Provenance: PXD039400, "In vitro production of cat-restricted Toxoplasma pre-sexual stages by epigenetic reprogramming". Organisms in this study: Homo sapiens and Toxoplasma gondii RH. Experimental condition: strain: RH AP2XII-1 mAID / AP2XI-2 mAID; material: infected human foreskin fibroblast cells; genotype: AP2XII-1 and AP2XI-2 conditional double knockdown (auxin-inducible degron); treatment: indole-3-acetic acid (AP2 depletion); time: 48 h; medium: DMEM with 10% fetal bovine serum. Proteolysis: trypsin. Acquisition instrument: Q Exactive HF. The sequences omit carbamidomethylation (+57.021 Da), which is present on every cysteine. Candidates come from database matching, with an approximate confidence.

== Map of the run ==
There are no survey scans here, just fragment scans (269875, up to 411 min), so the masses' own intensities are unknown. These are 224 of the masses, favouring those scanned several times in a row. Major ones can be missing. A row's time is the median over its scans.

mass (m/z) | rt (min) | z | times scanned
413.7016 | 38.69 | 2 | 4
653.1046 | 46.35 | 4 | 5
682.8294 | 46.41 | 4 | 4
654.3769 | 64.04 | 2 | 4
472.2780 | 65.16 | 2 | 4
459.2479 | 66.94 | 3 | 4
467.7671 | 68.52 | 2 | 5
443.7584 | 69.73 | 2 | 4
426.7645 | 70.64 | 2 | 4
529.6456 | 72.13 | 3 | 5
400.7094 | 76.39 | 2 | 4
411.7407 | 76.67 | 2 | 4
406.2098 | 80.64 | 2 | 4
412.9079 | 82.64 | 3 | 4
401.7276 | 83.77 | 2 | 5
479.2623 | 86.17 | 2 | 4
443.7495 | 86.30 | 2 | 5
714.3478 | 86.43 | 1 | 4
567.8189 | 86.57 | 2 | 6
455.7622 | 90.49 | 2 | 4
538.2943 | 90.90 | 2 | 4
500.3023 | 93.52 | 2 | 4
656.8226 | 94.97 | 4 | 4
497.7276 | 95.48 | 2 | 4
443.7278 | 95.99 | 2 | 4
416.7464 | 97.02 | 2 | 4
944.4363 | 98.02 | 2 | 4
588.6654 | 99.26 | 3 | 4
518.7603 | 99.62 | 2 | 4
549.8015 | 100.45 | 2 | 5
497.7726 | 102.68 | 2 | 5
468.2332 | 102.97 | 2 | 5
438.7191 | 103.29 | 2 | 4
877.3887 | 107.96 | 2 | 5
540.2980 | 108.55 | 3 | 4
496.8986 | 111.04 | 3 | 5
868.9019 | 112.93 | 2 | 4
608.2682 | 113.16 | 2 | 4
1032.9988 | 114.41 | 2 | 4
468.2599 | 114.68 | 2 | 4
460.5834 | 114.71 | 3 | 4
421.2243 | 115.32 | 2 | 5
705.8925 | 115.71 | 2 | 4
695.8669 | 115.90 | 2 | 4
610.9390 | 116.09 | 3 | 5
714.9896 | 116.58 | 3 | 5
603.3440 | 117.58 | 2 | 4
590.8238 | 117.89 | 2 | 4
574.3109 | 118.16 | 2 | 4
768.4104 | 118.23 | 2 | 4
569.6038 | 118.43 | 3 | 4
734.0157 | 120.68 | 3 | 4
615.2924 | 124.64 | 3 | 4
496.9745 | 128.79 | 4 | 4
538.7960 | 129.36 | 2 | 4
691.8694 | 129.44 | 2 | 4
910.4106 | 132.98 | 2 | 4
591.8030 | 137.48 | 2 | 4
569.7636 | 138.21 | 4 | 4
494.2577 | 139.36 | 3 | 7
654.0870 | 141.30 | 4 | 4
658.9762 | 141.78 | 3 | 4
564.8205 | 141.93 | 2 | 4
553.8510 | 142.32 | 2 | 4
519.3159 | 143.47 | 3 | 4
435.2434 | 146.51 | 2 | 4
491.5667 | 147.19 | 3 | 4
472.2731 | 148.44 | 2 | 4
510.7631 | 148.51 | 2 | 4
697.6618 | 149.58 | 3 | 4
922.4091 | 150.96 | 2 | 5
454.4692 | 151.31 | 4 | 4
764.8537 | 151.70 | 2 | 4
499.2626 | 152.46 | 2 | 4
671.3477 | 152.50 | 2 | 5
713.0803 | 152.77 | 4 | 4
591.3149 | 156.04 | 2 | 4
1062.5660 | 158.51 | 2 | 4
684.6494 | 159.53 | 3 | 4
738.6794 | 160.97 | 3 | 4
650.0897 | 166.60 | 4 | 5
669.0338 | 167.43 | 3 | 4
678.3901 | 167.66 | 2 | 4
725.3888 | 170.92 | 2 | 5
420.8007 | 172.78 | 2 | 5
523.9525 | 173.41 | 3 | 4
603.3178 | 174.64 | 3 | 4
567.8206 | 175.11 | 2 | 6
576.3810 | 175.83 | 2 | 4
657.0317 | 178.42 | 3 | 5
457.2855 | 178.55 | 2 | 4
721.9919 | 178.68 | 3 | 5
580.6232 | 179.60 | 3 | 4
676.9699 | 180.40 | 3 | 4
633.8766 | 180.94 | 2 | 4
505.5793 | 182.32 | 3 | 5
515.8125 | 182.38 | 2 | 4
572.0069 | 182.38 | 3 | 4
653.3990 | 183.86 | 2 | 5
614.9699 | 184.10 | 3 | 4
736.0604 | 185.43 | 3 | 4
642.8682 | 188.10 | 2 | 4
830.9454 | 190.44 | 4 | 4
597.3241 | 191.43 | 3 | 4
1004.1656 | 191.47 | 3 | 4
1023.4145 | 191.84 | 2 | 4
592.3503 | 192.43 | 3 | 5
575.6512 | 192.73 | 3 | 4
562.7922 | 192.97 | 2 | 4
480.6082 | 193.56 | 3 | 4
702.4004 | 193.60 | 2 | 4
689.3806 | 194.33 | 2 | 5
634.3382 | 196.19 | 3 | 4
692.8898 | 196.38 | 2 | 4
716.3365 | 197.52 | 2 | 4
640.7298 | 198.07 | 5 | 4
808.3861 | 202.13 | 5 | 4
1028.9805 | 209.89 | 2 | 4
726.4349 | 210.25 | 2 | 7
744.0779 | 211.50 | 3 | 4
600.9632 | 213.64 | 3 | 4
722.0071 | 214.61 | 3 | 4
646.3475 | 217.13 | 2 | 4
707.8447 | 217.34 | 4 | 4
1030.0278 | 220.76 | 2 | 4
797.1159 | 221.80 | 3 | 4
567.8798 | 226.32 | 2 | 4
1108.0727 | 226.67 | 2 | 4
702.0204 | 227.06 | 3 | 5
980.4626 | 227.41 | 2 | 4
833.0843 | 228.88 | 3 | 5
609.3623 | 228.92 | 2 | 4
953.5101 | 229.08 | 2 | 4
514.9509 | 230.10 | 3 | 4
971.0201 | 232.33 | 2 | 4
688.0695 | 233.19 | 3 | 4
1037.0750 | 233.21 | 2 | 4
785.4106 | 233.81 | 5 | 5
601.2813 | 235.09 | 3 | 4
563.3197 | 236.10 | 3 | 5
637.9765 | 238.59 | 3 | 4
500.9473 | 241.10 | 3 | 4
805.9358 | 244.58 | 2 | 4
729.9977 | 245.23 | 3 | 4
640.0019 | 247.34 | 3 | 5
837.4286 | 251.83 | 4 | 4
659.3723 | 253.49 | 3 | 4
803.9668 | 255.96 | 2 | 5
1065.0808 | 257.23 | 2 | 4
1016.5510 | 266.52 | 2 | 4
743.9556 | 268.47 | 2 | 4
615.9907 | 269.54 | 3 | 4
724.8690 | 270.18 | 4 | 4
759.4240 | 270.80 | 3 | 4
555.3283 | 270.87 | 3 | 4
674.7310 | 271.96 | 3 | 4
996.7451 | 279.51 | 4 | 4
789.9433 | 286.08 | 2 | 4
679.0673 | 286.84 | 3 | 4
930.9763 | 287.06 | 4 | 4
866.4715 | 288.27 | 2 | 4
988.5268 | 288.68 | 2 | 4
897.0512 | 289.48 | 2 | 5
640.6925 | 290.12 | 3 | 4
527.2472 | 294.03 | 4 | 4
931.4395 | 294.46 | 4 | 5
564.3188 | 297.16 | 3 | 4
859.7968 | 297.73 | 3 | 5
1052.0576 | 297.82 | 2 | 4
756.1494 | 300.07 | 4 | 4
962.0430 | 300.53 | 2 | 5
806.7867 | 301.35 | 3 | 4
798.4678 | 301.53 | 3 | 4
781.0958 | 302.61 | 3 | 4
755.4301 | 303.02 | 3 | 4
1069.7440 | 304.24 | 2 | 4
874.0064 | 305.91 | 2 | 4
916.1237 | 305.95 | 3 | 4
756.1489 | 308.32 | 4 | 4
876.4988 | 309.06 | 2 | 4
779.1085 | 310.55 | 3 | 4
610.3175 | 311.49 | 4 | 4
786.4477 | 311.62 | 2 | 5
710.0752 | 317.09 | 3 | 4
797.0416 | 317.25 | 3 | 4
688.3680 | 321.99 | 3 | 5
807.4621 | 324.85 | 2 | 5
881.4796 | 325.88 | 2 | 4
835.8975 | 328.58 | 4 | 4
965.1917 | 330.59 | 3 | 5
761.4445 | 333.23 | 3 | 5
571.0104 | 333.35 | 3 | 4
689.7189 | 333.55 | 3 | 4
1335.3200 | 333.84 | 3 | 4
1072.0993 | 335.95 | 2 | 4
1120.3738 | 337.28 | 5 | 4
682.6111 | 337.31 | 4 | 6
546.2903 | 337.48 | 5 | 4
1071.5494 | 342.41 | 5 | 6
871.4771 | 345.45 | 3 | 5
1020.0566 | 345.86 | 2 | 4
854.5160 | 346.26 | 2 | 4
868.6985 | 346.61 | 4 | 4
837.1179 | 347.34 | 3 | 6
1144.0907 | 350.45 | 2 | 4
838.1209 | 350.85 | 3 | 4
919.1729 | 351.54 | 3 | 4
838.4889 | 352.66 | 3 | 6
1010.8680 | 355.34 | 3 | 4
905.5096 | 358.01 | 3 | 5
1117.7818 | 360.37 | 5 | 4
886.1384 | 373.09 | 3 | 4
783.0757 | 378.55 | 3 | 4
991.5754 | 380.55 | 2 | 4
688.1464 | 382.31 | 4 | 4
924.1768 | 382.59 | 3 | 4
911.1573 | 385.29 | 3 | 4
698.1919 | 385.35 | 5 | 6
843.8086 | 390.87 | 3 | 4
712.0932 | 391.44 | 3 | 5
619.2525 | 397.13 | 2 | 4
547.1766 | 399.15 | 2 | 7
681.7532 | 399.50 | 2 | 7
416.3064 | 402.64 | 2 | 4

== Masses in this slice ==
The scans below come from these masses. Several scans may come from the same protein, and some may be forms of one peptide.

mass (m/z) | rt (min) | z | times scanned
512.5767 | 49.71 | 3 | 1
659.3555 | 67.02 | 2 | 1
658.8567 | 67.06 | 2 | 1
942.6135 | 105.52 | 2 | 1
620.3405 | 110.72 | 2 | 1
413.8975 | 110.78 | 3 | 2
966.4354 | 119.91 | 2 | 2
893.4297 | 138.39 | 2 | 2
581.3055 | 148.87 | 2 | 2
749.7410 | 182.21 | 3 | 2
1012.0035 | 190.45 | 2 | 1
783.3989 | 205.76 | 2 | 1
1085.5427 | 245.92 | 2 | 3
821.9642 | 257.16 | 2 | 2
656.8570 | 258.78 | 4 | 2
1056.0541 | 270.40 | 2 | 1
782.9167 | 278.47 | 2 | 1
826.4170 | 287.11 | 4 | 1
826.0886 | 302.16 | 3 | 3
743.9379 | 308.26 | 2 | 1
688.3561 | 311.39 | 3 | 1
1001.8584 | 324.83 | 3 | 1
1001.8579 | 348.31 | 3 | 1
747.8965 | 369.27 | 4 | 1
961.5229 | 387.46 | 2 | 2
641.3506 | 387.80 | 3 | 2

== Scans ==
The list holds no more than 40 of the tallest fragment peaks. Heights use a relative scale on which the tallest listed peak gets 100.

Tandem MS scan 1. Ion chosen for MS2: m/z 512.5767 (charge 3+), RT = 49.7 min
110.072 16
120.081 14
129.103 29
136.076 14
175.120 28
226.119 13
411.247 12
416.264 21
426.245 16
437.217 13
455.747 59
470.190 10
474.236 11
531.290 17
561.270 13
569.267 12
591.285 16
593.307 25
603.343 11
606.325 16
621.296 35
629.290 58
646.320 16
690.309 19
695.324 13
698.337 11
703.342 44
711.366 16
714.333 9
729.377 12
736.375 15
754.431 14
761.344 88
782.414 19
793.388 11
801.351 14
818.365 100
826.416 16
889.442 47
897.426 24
First choice: SPHGELPN[Deamidated]GDDAVAR 90%
Peak assignments:
y1 +R: 175.12
y4 +AVA: 416.26
y5 +D: 531.29
y6 +D: 646.32
y7 +G: 703.34
y8 +N[Deamidated]: 818.37
b6: 621.30
y6-NH3: 629.29
y8-NH3: 801.35
a6: 593.31
int(HGEL): 437.22
Imm-H: 110.07

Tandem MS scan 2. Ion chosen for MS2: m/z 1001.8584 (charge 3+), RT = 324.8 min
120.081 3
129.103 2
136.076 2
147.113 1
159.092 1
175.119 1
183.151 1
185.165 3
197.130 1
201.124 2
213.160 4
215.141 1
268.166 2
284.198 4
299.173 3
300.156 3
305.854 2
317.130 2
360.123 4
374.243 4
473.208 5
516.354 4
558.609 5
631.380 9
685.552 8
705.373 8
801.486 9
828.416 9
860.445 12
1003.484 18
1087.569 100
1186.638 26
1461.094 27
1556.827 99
First choice: LVAMNSPDM[Oxidation]ILFVGEALVGNDAVDQLKK 50% / LVAM[Oxidation]NSPDMILFVGEALVGNDAVDQLKK 40%
Peak assignments (first sequence):
y1 +K: 147.11
y4 +QLK: 516.35
y5 +D: 631.38
y7 +AV: 801.49
y10 +GND: 1087.57
y11 +V: 1186.64
y15: 1556.83
b2 +LV: 213.16
b3 +A: 284.20
y1-H2O: 129.10
a2: 185.17
int(AMN): 317.13
int(PDM[Oxidation]): 360.12
int(ILF): 374.24
int(PDM[Oxidation]I): 473.21
Imm-F: 120.08

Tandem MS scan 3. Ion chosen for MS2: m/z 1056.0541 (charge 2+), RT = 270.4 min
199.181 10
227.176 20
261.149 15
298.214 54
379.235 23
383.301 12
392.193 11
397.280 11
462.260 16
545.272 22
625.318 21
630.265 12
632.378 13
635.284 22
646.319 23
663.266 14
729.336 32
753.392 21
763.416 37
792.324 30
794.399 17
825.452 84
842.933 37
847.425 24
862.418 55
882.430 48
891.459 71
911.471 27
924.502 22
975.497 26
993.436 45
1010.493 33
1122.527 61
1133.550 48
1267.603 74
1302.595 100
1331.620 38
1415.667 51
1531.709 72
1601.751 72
First choice: LLAIVADLYEQEQYSDLK 99%
Peak assignments:
y4: 462.26
y5 +Y: 625.32
y6 +Q: 753.39
y7 +E: 882.43
y8 +Q: 1010.49
y10 +YE: 1302.60
y11 +L: 1415.67
y13 +AD: 1601.75
b2 +LL: 227.18
b3 +A: 298.21
y8-NH3: 993.44
y9-NH3: 1122.53
a2: 199.18

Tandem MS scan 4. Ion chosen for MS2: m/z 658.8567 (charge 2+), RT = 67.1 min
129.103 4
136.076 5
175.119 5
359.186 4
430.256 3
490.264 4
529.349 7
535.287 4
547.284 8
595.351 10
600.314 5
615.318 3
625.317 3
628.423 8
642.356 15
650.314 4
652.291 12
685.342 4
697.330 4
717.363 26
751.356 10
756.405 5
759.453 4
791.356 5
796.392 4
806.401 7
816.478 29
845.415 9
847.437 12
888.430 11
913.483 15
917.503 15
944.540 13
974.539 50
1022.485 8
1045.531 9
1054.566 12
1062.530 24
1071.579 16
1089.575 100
First choice: VQDGTGMVIVAAR 99%
Peak assignments:
y1 +R: 175.12
y5: 529.35
y6 +V: 628.42
y7 +M: 759.45
y8 +G: 816.48
y10 +GT: 974.54
y11 +D: 1089.58
y11-H2O: 1071.58
y12-H2O^2: 600.31

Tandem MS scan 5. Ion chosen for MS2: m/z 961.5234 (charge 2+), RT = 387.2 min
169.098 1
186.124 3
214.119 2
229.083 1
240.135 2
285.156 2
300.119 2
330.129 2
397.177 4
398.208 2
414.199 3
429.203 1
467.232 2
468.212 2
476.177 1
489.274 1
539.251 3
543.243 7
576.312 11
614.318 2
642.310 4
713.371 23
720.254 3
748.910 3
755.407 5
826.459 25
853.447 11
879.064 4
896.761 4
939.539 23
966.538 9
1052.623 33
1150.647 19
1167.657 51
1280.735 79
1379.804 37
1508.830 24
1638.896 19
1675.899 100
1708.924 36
First choice: NVAEEVIDLLLHSVQSR 99%
Peak assignments:
y4: 489.27
y5 +S: 576.31
y6 +H: 713.37
y7 +L: 826.46
y8 +L: 939.54
y9 +L: 1052.62
y10 +D: 1167.66
y11 +I: 1280.74
y12 +V: 1379.80
y15 +AEE: 1708.92
b2 +NV: 214.12
b3 +A: 285.16
b4 +E: 414.20
b5 +E: 543.24
b6 +V: 642.31
b4-NH3: 397.18
a2: 186.12
a6: 614.32
int(AEE): 330.13

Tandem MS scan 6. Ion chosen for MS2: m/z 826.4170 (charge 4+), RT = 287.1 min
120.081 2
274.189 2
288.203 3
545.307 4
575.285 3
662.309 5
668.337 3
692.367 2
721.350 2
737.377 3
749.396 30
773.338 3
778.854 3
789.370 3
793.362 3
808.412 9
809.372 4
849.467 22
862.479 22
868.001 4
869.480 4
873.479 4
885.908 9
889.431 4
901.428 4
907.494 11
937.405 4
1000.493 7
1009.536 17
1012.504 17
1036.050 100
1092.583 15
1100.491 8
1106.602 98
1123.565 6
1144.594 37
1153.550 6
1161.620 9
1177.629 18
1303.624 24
First choice: none found
A peptide near this m/z would explain some peaks: ATTPVIM[Oxidation]VGPGTGVAPFIGFIQER (3+, m/z 825.44): y4 545.31, y6 749.40, y7 862.48, y9 1106.60, y10 1177.63

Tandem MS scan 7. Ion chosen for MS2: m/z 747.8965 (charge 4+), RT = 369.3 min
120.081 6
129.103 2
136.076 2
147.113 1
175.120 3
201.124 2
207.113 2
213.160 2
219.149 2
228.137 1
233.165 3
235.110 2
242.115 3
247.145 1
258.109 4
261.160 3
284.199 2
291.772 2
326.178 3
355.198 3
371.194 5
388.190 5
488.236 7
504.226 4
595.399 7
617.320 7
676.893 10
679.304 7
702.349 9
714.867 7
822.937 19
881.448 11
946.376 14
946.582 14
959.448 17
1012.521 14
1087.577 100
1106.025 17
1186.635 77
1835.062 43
First choice: LVAMNSPDMILFVGEALVGNDAVDQLKK isolated at M+1 55%
Peak assignments:
y1 +K: 147.11
y10: 1087.58
y11 +V: 1186.64
b2 +LV: 213.16
b3 +A: 284.20
b9: 959.45
y1-H2O: 129.10
y13-H2O^2: 676.89
int(FV-CO): 219.15
int(LF-CO): 233.17
int(FV): 247.15
int(GEA): 258.11
int(LF): 261.16
int(GEAL): 371.19
Imm-F: 120.08

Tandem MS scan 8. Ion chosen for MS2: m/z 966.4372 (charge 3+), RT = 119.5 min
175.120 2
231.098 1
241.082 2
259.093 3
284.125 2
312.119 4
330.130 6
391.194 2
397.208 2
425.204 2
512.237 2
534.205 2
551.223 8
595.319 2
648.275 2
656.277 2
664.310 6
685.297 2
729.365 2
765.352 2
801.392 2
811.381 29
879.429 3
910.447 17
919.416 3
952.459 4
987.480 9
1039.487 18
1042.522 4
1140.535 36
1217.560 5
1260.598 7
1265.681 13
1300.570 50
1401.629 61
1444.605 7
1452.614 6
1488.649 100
First choice: none found

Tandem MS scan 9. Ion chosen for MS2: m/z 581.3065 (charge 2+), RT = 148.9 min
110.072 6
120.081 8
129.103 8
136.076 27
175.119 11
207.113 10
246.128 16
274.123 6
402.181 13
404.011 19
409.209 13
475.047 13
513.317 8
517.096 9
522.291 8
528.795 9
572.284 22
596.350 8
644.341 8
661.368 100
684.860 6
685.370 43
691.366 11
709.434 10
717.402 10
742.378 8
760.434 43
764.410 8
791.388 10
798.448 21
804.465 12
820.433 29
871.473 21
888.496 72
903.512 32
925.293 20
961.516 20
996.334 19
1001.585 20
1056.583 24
First choice: CLQVPLFER 90%
Peak assignments:
y1 +R: 175.12
y5: 661.37
y6 +V: 760.43
y7 +Q: 888.50
y8 +L: 1001.59
b2 +CL: 274.12
b3 +Q: 402.18
y5-NH3: 644.34
y7-NH3: 871.47
a2: 246.13
Imm-F: 120.08

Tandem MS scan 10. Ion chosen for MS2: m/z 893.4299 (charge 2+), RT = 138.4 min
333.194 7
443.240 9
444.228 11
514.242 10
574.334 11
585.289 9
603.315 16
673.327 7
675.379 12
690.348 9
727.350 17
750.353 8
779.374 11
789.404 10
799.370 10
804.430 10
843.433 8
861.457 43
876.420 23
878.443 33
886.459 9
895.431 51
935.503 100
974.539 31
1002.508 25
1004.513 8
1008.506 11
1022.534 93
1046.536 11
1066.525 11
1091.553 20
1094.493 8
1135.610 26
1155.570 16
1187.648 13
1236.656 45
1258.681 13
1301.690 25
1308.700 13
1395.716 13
First choice: SGSCSATLSPYTLQWK 90%
Peak assignments:
y2 +WK: 333.19
y4 +LQ: 574.33
y5 +T: 675.38
y7 +PY: 935.50
y8 +S: 1022.53
y9 +L: 1135.61
y10 +T: 1236.66
y3-H2O: 443.24
y3-NH3: 444.23
y8-H2O: 1004.51
int(PYTLQ): 603.32

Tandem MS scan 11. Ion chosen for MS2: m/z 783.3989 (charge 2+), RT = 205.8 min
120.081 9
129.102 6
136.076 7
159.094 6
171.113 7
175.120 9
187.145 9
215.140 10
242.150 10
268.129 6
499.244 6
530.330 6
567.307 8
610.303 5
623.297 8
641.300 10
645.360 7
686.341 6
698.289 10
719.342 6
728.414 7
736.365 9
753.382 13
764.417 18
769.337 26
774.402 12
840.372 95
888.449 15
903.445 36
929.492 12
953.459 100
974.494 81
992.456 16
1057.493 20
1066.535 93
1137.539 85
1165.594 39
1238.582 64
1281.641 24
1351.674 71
First choice: GNLDVLIAACDTFR isolated at M+1 98%
Peak assignments:
y1 +R: 175.12
y5: 698.29
y6 +A: 769.34
y7 +A: 840.37
y8 +I: 953.46
y9 +L: 1066.54
y10 +V: 1165.59
b5: 499.24
b3-NH3: 268.13
Imm-F: 120.08

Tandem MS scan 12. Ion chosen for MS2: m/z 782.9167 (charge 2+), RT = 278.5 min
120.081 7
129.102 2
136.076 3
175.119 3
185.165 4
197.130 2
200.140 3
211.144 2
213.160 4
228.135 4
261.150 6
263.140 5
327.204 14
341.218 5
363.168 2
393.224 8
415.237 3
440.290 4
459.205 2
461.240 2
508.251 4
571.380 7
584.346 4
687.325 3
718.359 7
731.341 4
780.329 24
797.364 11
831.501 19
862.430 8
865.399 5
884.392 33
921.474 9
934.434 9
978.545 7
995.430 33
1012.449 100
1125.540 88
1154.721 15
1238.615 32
First choice: VLNLIQSW[Dioxidation]ADAFR 90%
Peak assignments:
y1 +R: 175.12
y3 +AF: 393.22
y4 +D: 508.25
y6 +W[Dioxidation]A: 797.36
y7 +S: 884.39
y8 +Q: 1012.45
y9 +I: 1125.54
y10 +L: 1238.62
b2 +VL: 213.16
b3 +N: 327.20
b4 +L: 440.29
y6-NH3: 780.33
y8-NH3: 995.43
a2: 185.17
int(LN-CO): 200.14
int(LN): 228.14
int(LNL): 341.22
Imm-F: 120.08

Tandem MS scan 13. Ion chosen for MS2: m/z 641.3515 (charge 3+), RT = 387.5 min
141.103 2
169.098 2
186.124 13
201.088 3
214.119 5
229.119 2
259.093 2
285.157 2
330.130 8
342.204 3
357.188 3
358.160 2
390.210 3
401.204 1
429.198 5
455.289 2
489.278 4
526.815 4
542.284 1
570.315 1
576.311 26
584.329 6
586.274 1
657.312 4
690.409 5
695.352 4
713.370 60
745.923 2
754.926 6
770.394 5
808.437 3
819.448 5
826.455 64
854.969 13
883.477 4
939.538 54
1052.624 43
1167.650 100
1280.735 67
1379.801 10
Same neutral mass as scan 5, at another charge and at about the same time. Recurring here: scan 5's y5, y6, y7, y8, y9, y10, y11 and y12.
First choice: NVAEEVIDLLLHSVQSR 99%
Peak assignments:
y3 +QSR: 390.21
y4 +V: 489.28
y5 +S: 576.31
y6 +H: 713.37
y6^2: 357.19
y7 +L: 826.46
y8 +L: 939.54
y9 +L: 1052.62
y9^2: 526.82
y10 +D: 1167.65
y10^2: 584.33
y11 +I: 1280.74
y12 +V: 1379.80
y12^2: 690.41
y13^2 +E: 754.93
y14^2 +E: 819.45
y15^2 +A: 854.97
y15^3: 570.32
b2 +NV: 214.12
b3 +A: 285.16
y7-H2O: 808.44
y13-H2O^2: 745.92
a2: 186.12
int(AE): 201.09
int(EV): 229.12
int(EE): 259.09
int(AEE): 330.13
int(EVI): 342.20
int(EEV): 358.16
int(VAEE): 429.20
int(IDLL): 455.29

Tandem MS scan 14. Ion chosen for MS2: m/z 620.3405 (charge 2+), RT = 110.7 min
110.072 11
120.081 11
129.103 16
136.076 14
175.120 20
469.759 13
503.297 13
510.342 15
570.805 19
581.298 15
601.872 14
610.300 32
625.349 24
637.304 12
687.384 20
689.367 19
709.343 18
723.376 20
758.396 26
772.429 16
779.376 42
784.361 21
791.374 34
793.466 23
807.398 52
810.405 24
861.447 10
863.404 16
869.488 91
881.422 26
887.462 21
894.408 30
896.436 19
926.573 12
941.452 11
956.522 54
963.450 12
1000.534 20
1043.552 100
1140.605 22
First choice: VPSSPFDHLIK 99%
Peak assignments:
y4: 510.34
y6 +FD: 772.43
y7 +P: 869.49
y8 +S: 956.52
y9 +S: 1043.55
y10 +P: 1140.61
y10^2: 570.81
y1-H2O: 129.10
y8-H2O^2: 469.76
int(PFDHL): 610.30
Imm-H: 110.07
Imm-F: 120.08

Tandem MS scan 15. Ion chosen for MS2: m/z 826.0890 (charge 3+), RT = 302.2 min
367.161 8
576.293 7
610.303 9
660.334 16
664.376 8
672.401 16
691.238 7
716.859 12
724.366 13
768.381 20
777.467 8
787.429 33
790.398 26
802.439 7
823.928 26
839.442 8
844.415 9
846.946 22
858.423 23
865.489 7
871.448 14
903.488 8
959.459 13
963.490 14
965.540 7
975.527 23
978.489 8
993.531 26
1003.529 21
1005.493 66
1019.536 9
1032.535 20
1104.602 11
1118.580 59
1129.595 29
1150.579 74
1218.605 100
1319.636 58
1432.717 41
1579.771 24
First choice: AAGAGNEAAALFLATN[Deamidated]GAHVNHRNK 85%
Peak assignments:
y8: 975.53
y9 +G: 1032.54
y12 +ATN[Deamidated]: 1319.64
y12^2: 660.33
y13 +L: 1432.72
y13^2: 716.86
y14 +F: 1579.77
y14^2: 790.40
y15^2 +L: 846.95

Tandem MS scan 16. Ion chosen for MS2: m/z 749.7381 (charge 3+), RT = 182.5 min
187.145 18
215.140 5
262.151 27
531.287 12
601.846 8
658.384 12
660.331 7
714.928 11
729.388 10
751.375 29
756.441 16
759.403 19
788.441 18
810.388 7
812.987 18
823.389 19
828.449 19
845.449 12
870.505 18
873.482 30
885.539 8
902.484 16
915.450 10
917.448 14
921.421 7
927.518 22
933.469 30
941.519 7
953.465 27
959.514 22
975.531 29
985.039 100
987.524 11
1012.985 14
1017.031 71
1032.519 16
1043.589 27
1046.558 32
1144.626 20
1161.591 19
First choice: no peptide assigned

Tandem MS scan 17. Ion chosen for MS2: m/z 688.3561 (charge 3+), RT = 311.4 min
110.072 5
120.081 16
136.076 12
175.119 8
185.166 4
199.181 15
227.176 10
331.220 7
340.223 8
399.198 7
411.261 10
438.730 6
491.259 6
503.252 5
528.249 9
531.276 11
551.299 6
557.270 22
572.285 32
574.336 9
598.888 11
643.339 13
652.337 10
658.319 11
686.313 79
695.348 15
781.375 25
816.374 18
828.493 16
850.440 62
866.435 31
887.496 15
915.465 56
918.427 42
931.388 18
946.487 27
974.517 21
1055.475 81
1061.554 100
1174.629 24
First choice: none found

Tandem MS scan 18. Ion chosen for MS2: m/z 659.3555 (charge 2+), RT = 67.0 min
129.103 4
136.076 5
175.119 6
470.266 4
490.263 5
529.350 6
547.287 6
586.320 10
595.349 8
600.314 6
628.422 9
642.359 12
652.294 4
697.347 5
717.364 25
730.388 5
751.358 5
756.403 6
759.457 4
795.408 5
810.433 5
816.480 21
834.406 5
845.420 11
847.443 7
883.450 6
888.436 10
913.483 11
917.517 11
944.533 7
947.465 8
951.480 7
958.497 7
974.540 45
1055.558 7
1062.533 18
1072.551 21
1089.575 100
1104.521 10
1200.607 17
First choice: VQDGTGMVIVAAR isolated at M+1 99%
Peak assignments:
y1 +R: 175.12
y5: 529.35
y6 +V: 628.42
y7 +M: 759.46
y8 +G: 816.48
y9 +T: 917.52
y10 +G: 974.54
y11 +D: 1089.58
y11-NH3: 1072.55
y12-NH3: 1200.61
y12-H2O^2: 600.31
b9-H2O: 883.45

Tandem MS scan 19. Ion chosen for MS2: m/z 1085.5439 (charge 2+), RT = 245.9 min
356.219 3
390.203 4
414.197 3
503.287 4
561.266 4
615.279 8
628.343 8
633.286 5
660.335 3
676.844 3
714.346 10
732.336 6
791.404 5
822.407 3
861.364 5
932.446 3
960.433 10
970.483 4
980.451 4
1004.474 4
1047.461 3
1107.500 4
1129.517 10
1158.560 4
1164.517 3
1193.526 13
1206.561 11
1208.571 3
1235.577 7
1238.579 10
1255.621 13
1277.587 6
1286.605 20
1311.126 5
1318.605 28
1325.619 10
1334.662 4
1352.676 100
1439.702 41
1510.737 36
First choice: NALDFVASPPSTSFDEVFVK 90%
Peak assignments:
y8: 970.48
y10 +ST: 1158.56
y11 +P: 1255.62
y12 +P: 1352.68
y12^2: 676.84
y13 +S: 1439.70
y14 +A: 1510.74
b4: 414.20
b5 +F: 561.27
b6 +V: 660.34
y11-NH3: 1238.58
y12-H2O: 1334.66
b7-NH3: 714.35

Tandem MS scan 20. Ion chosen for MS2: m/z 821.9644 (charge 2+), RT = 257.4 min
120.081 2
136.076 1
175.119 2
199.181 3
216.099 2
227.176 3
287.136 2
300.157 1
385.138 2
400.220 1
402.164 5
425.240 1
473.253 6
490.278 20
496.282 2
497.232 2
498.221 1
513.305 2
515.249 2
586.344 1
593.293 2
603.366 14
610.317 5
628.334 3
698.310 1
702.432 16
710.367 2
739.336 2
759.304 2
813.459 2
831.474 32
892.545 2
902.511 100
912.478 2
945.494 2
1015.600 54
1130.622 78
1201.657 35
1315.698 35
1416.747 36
First choice: LLTNADIAEVLPAFR 99%
Peak assignments:
y1 +R: 175.12
y4 +PAF: 490.28
y5 +L: 603.37
y6 +V: 702.43
y7 +E: 831.47
y8 +A: 902.51
y9 +I: 1015.60
y10 +D: 1130.62
y11 +A: 1201.66
y12 +N: 1315.70
y13 +T: 1416.75
b2 +LL: 227.18
b5 +TNA: 513.31
b6 +D: 628.33
y4-NH3: 473.25
b4-NH3: 425.24
b5-NH3: 496.28
b6-H2O: 610.32
a2: 199.18
int(TN): 216.10
int(TNA): 287.14
int(ADI): 300.16
int(LTNA): 400.22
int(TNAD): 402.16
Imm-F: 120.08

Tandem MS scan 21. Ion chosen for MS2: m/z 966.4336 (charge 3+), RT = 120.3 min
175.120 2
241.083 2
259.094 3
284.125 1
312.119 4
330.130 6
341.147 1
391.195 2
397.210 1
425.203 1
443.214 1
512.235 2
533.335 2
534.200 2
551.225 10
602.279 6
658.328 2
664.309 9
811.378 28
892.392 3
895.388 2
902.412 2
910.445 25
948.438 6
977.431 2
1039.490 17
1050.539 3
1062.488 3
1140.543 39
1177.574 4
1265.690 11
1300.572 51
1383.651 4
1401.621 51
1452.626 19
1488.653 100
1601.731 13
First choice: unidentified

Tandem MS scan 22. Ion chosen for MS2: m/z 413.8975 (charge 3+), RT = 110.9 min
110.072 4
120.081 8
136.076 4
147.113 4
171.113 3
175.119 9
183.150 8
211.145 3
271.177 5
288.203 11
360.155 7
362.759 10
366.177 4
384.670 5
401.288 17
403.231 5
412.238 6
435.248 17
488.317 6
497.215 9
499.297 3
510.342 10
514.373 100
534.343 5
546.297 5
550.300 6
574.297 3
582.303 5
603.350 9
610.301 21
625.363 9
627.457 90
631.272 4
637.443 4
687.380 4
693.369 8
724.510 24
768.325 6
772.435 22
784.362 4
First choice: VPSSPFDHLIK 99%
Peak assignments:
y1 +K: 147.11
y4 +HLI: 510.34
y5 +D: 625.36
y6 +F: 772.44
y7^2 +P: 435.25
Imm-H: 110.07
Imm-F: 120.08

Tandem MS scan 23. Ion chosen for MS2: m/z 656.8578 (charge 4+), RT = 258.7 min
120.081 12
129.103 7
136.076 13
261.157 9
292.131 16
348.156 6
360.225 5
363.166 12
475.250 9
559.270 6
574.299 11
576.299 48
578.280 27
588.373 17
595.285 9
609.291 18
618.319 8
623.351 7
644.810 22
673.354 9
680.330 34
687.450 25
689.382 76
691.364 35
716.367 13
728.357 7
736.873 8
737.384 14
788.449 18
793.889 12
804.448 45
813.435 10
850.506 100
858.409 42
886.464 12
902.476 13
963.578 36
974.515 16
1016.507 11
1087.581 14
First choice: YQAIAFKPFKDEVLDAVITDVNK 90%
Peak assignments:
y2 +NK: 261.16
y3 +V: 360.23
y4 +D: 475.25
y5 +T: 576.30
y6 +I: 689.38
y7 +V: 788.45
y9 +DA: 974.52
b2 +YQ: 292.13
b3 +A: 363.17
y1-H2O: 129.10
y5-NH3: 559.27
b7-H2O: 804.45
b8-NH3: 902.48
Imm-F: 120.08
Imm-Y: 136.08

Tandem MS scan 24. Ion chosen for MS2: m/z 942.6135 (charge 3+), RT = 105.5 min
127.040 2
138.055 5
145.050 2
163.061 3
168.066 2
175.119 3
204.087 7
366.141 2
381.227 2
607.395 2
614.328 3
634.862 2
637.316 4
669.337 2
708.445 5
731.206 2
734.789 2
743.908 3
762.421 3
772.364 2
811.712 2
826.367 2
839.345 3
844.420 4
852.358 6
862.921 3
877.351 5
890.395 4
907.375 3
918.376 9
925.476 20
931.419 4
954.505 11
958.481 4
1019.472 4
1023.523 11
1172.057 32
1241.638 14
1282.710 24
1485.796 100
First choice: unknown

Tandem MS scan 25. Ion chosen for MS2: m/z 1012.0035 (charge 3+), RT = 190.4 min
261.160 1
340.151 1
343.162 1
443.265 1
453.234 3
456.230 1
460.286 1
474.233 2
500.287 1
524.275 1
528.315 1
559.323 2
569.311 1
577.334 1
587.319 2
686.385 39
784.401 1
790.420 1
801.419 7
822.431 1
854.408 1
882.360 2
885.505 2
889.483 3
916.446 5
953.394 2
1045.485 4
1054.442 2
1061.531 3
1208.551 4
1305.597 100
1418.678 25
First choice: unidentified
A peptide near this m/z would explain some peaks: FLGSSILPYEDDPELATR (2+, m/z 1012.00): b2 261.16, y4 460.29, y6 686.39, y9 1045.49, y10 1208.55, y11 1305.60, y12 1418.68

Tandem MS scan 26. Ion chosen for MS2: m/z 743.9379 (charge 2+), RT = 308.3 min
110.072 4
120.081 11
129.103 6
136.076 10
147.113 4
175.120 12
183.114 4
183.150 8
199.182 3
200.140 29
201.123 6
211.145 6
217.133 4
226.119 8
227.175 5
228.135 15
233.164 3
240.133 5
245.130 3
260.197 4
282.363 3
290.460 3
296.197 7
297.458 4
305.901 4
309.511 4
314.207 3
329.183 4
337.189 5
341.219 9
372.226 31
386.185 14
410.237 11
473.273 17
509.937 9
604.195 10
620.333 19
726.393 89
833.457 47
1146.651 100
First choice: NIISLLNVFTPQK 99%
Peak assignments:
y1 +K: 147.11
y3 +PQ: 372.23
y4 +T: 473.27
y7 +NVF: 833.46
y10 +SLL: 1146.65
b2 +NI: 228.14
b3 +I: 341.22
y1-H2O: 129.10
b4-H2O: 410.24
a2: 200.14
int(IS-H2O): 183.11
int(II-CO): 199.18
int(IS): 201.12
int(PQ): 226.12
int(II): 227.18
int(IIS-H2O): 296.20
int(IIS): 314.21
Imm-F: 120.08

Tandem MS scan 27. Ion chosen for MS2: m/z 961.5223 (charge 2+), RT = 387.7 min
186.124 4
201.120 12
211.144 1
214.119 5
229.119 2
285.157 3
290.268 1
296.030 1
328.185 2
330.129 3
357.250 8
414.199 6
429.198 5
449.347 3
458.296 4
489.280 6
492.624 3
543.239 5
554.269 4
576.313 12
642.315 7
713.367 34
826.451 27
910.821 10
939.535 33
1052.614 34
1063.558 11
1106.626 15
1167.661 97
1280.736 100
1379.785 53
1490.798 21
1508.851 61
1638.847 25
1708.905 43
Same precursor as scan 5. Shared peaks include scan 5's y6, y7, y8, y9, y10, y11, y12 and y15.
First choice: NVAEEVIDLLLHSVQSR 99%
Peak assignments:
y4: 489.28
y5 +S: 576.31
y6 +H: 713.37
y7 +L: 826.45
y8 +L: 939.54
y9 +L: 1052.61
y10 +D: 1167.66
y11 +I: 1280.74
y12 +V: 1379.79
y13 +E: 1508.85
y15 +AE: 1708.91
b2 +NV: 214.12
b3 +A: 285.16
b4 +E: 414.20
b5 +E: 543.24
b6 +V: 642.32
a2: 186.12
int(EV): 229.12
int(VID): 328.19
int(AEE): 330.13
int(VAEE): 429.20

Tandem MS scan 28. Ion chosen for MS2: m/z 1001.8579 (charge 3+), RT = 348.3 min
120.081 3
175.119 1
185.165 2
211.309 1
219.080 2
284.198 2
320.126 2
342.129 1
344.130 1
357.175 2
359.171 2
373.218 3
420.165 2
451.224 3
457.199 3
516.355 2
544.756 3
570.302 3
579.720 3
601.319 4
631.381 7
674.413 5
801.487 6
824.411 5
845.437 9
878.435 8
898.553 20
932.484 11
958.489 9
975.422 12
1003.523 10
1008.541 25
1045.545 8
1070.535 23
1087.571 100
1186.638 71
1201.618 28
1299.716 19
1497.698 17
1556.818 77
First choice: LVAM[Oxidation]NSPDMILFVGEALVGNDAVDQLKK 55% / LVAMNSPDM[Oxidation]ILFVGEALVGNDAVDQLKK 35%
Peak assignments (first sequence):
y4: 516.36
y5 +D: 631.38
y7 +AV: 801.49
y10 +GND: 1087.57
y11 +V: 1186.64
y12 +L: 1299.72
y15 +GEA: 1556.82
b3 +LVA: 284.20
b9: 975.42
b11 +IL: 1201.62
y10-NH3: 1070.54
a2: 185.17
int(AM[Oxidation]): 219.08
int(PDM): 344.13
int(DQL): 357.18
Imm-F: 120.08

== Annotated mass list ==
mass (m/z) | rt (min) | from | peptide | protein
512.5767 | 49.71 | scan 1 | SPHGELPN[Deamidated]GDDAVAR | Signal recognition particle protein, putative (V4ZHI2)
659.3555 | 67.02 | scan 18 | VQDGTGMVIVAAR isolated at M+1 | DNA-directed RNA polymerase II RPB7 (B9PI55)
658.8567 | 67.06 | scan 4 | VQDGTGMVIVAAR | DNA-directed RNA polymerase II RPB7 (B9PI55)
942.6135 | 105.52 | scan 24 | unknown | -
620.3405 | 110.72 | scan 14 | VPSSPFDHLIK | Signal recognition particle protein, putative (V4ZHI2)
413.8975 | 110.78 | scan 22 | VPSSPFDHLIK | Signal recognition particle protein, putative (V4ZHI2)
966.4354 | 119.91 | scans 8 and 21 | unknown | -
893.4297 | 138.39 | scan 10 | SGSCSATLSPYTLQWK | Signal recognition particle protein, putative (V4ZHI2)
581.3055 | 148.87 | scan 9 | CLQVPLFER | Signal recognition particle protein, putative (V4ZHI2)
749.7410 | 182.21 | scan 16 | unknown | -
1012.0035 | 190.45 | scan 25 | unknown | -
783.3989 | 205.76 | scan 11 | GNLDVLIAACDTFR isolated at M+1 | Signal recognition particle protein, putative (V4ZHI2)
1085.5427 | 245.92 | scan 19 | NALDFVASPPSTSFDEVFVK | Signal recognition particle protein, putative (V4ZHI2)
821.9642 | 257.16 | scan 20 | LLTNADIAEVLPAFR | Signal recognition particle protein, putative (V4ZHI2)
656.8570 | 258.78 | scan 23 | YQAIAFKPFKDEVLDAVITDVNK | DNA-directed RNA polymerase II RPB7 (B9PI55)
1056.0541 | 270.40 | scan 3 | LLAIVADLYEQEQYSDLK | ANKFY1
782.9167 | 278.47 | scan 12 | VLNLIQSW[Dioxidation]ADAFR | TOM1
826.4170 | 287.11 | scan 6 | unknown | -
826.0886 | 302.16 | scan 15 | AAGAGNEAAALFLATN[Deamidated]GAHVNHRNK | ANKFY1
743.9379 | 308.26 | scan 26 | NIISLLNVFTPQK | MAPK10 (or a close relative)
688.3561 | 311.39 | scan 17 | unknown | -
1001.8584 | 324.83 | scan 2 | LVAMNSPDM[Oxidation]ILFVGEALVGNDAVDQLKK (site uncertain) | Signal recognition particle protein, putative (V4ZHI2)
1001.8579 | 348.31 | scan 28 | LVAM[Oxidation]NSPDMILFVGEALVGNDAVDQLKK (site uncertain) | Signal recognition particle protein, putative (V4ZHI2)
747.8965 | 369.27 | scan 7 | LVAMNSPDMILFVGEALVGNDAVDQLKK isolated at M+1 (uncertain) | Signal recognition particle protein, putative (V4ZHI2), if the peptide is right
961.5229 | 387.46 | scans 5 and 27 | NVAEEVIDLLLHSVQSR | Signal recognition particle protein, putative (V4ZHI2)
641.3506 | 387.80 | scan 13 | NVAEEVIDLLLHSVQSR | Signal recognition particle protein, putative (V4ZHI2)

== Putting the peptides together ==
- Scans 1, 2, 5, 9, 10, 11, 13, 14, 19, 20, 22, 27 and 28: 9 peptides of Signal recognition particle protein, putative (BN1205_079880, V4ZHI2, Toxoplasma gondii). These scans cover residues 23-33, 41-56, 97-116, 195-209, 261-275, 282-298, 375-388, 401-409 and 455-482 of its 556 residues. Scan 7 may belong here too.
- Scans 3 and 15: 2 peptides of Rabankyrin-5 (ANKFY1, Q9P2R3, Homo sapiens). These scans cover residues 54-71 and 465-489 of its 1169 residues.
- Scans 4, 18 and 23: 2 peptides of DNA-directed RNA polymerase II RPB7 (BN1205_018570, B9PI55, Toxoplasma gondii). These scans cover residues 59-94 of its 207 residues.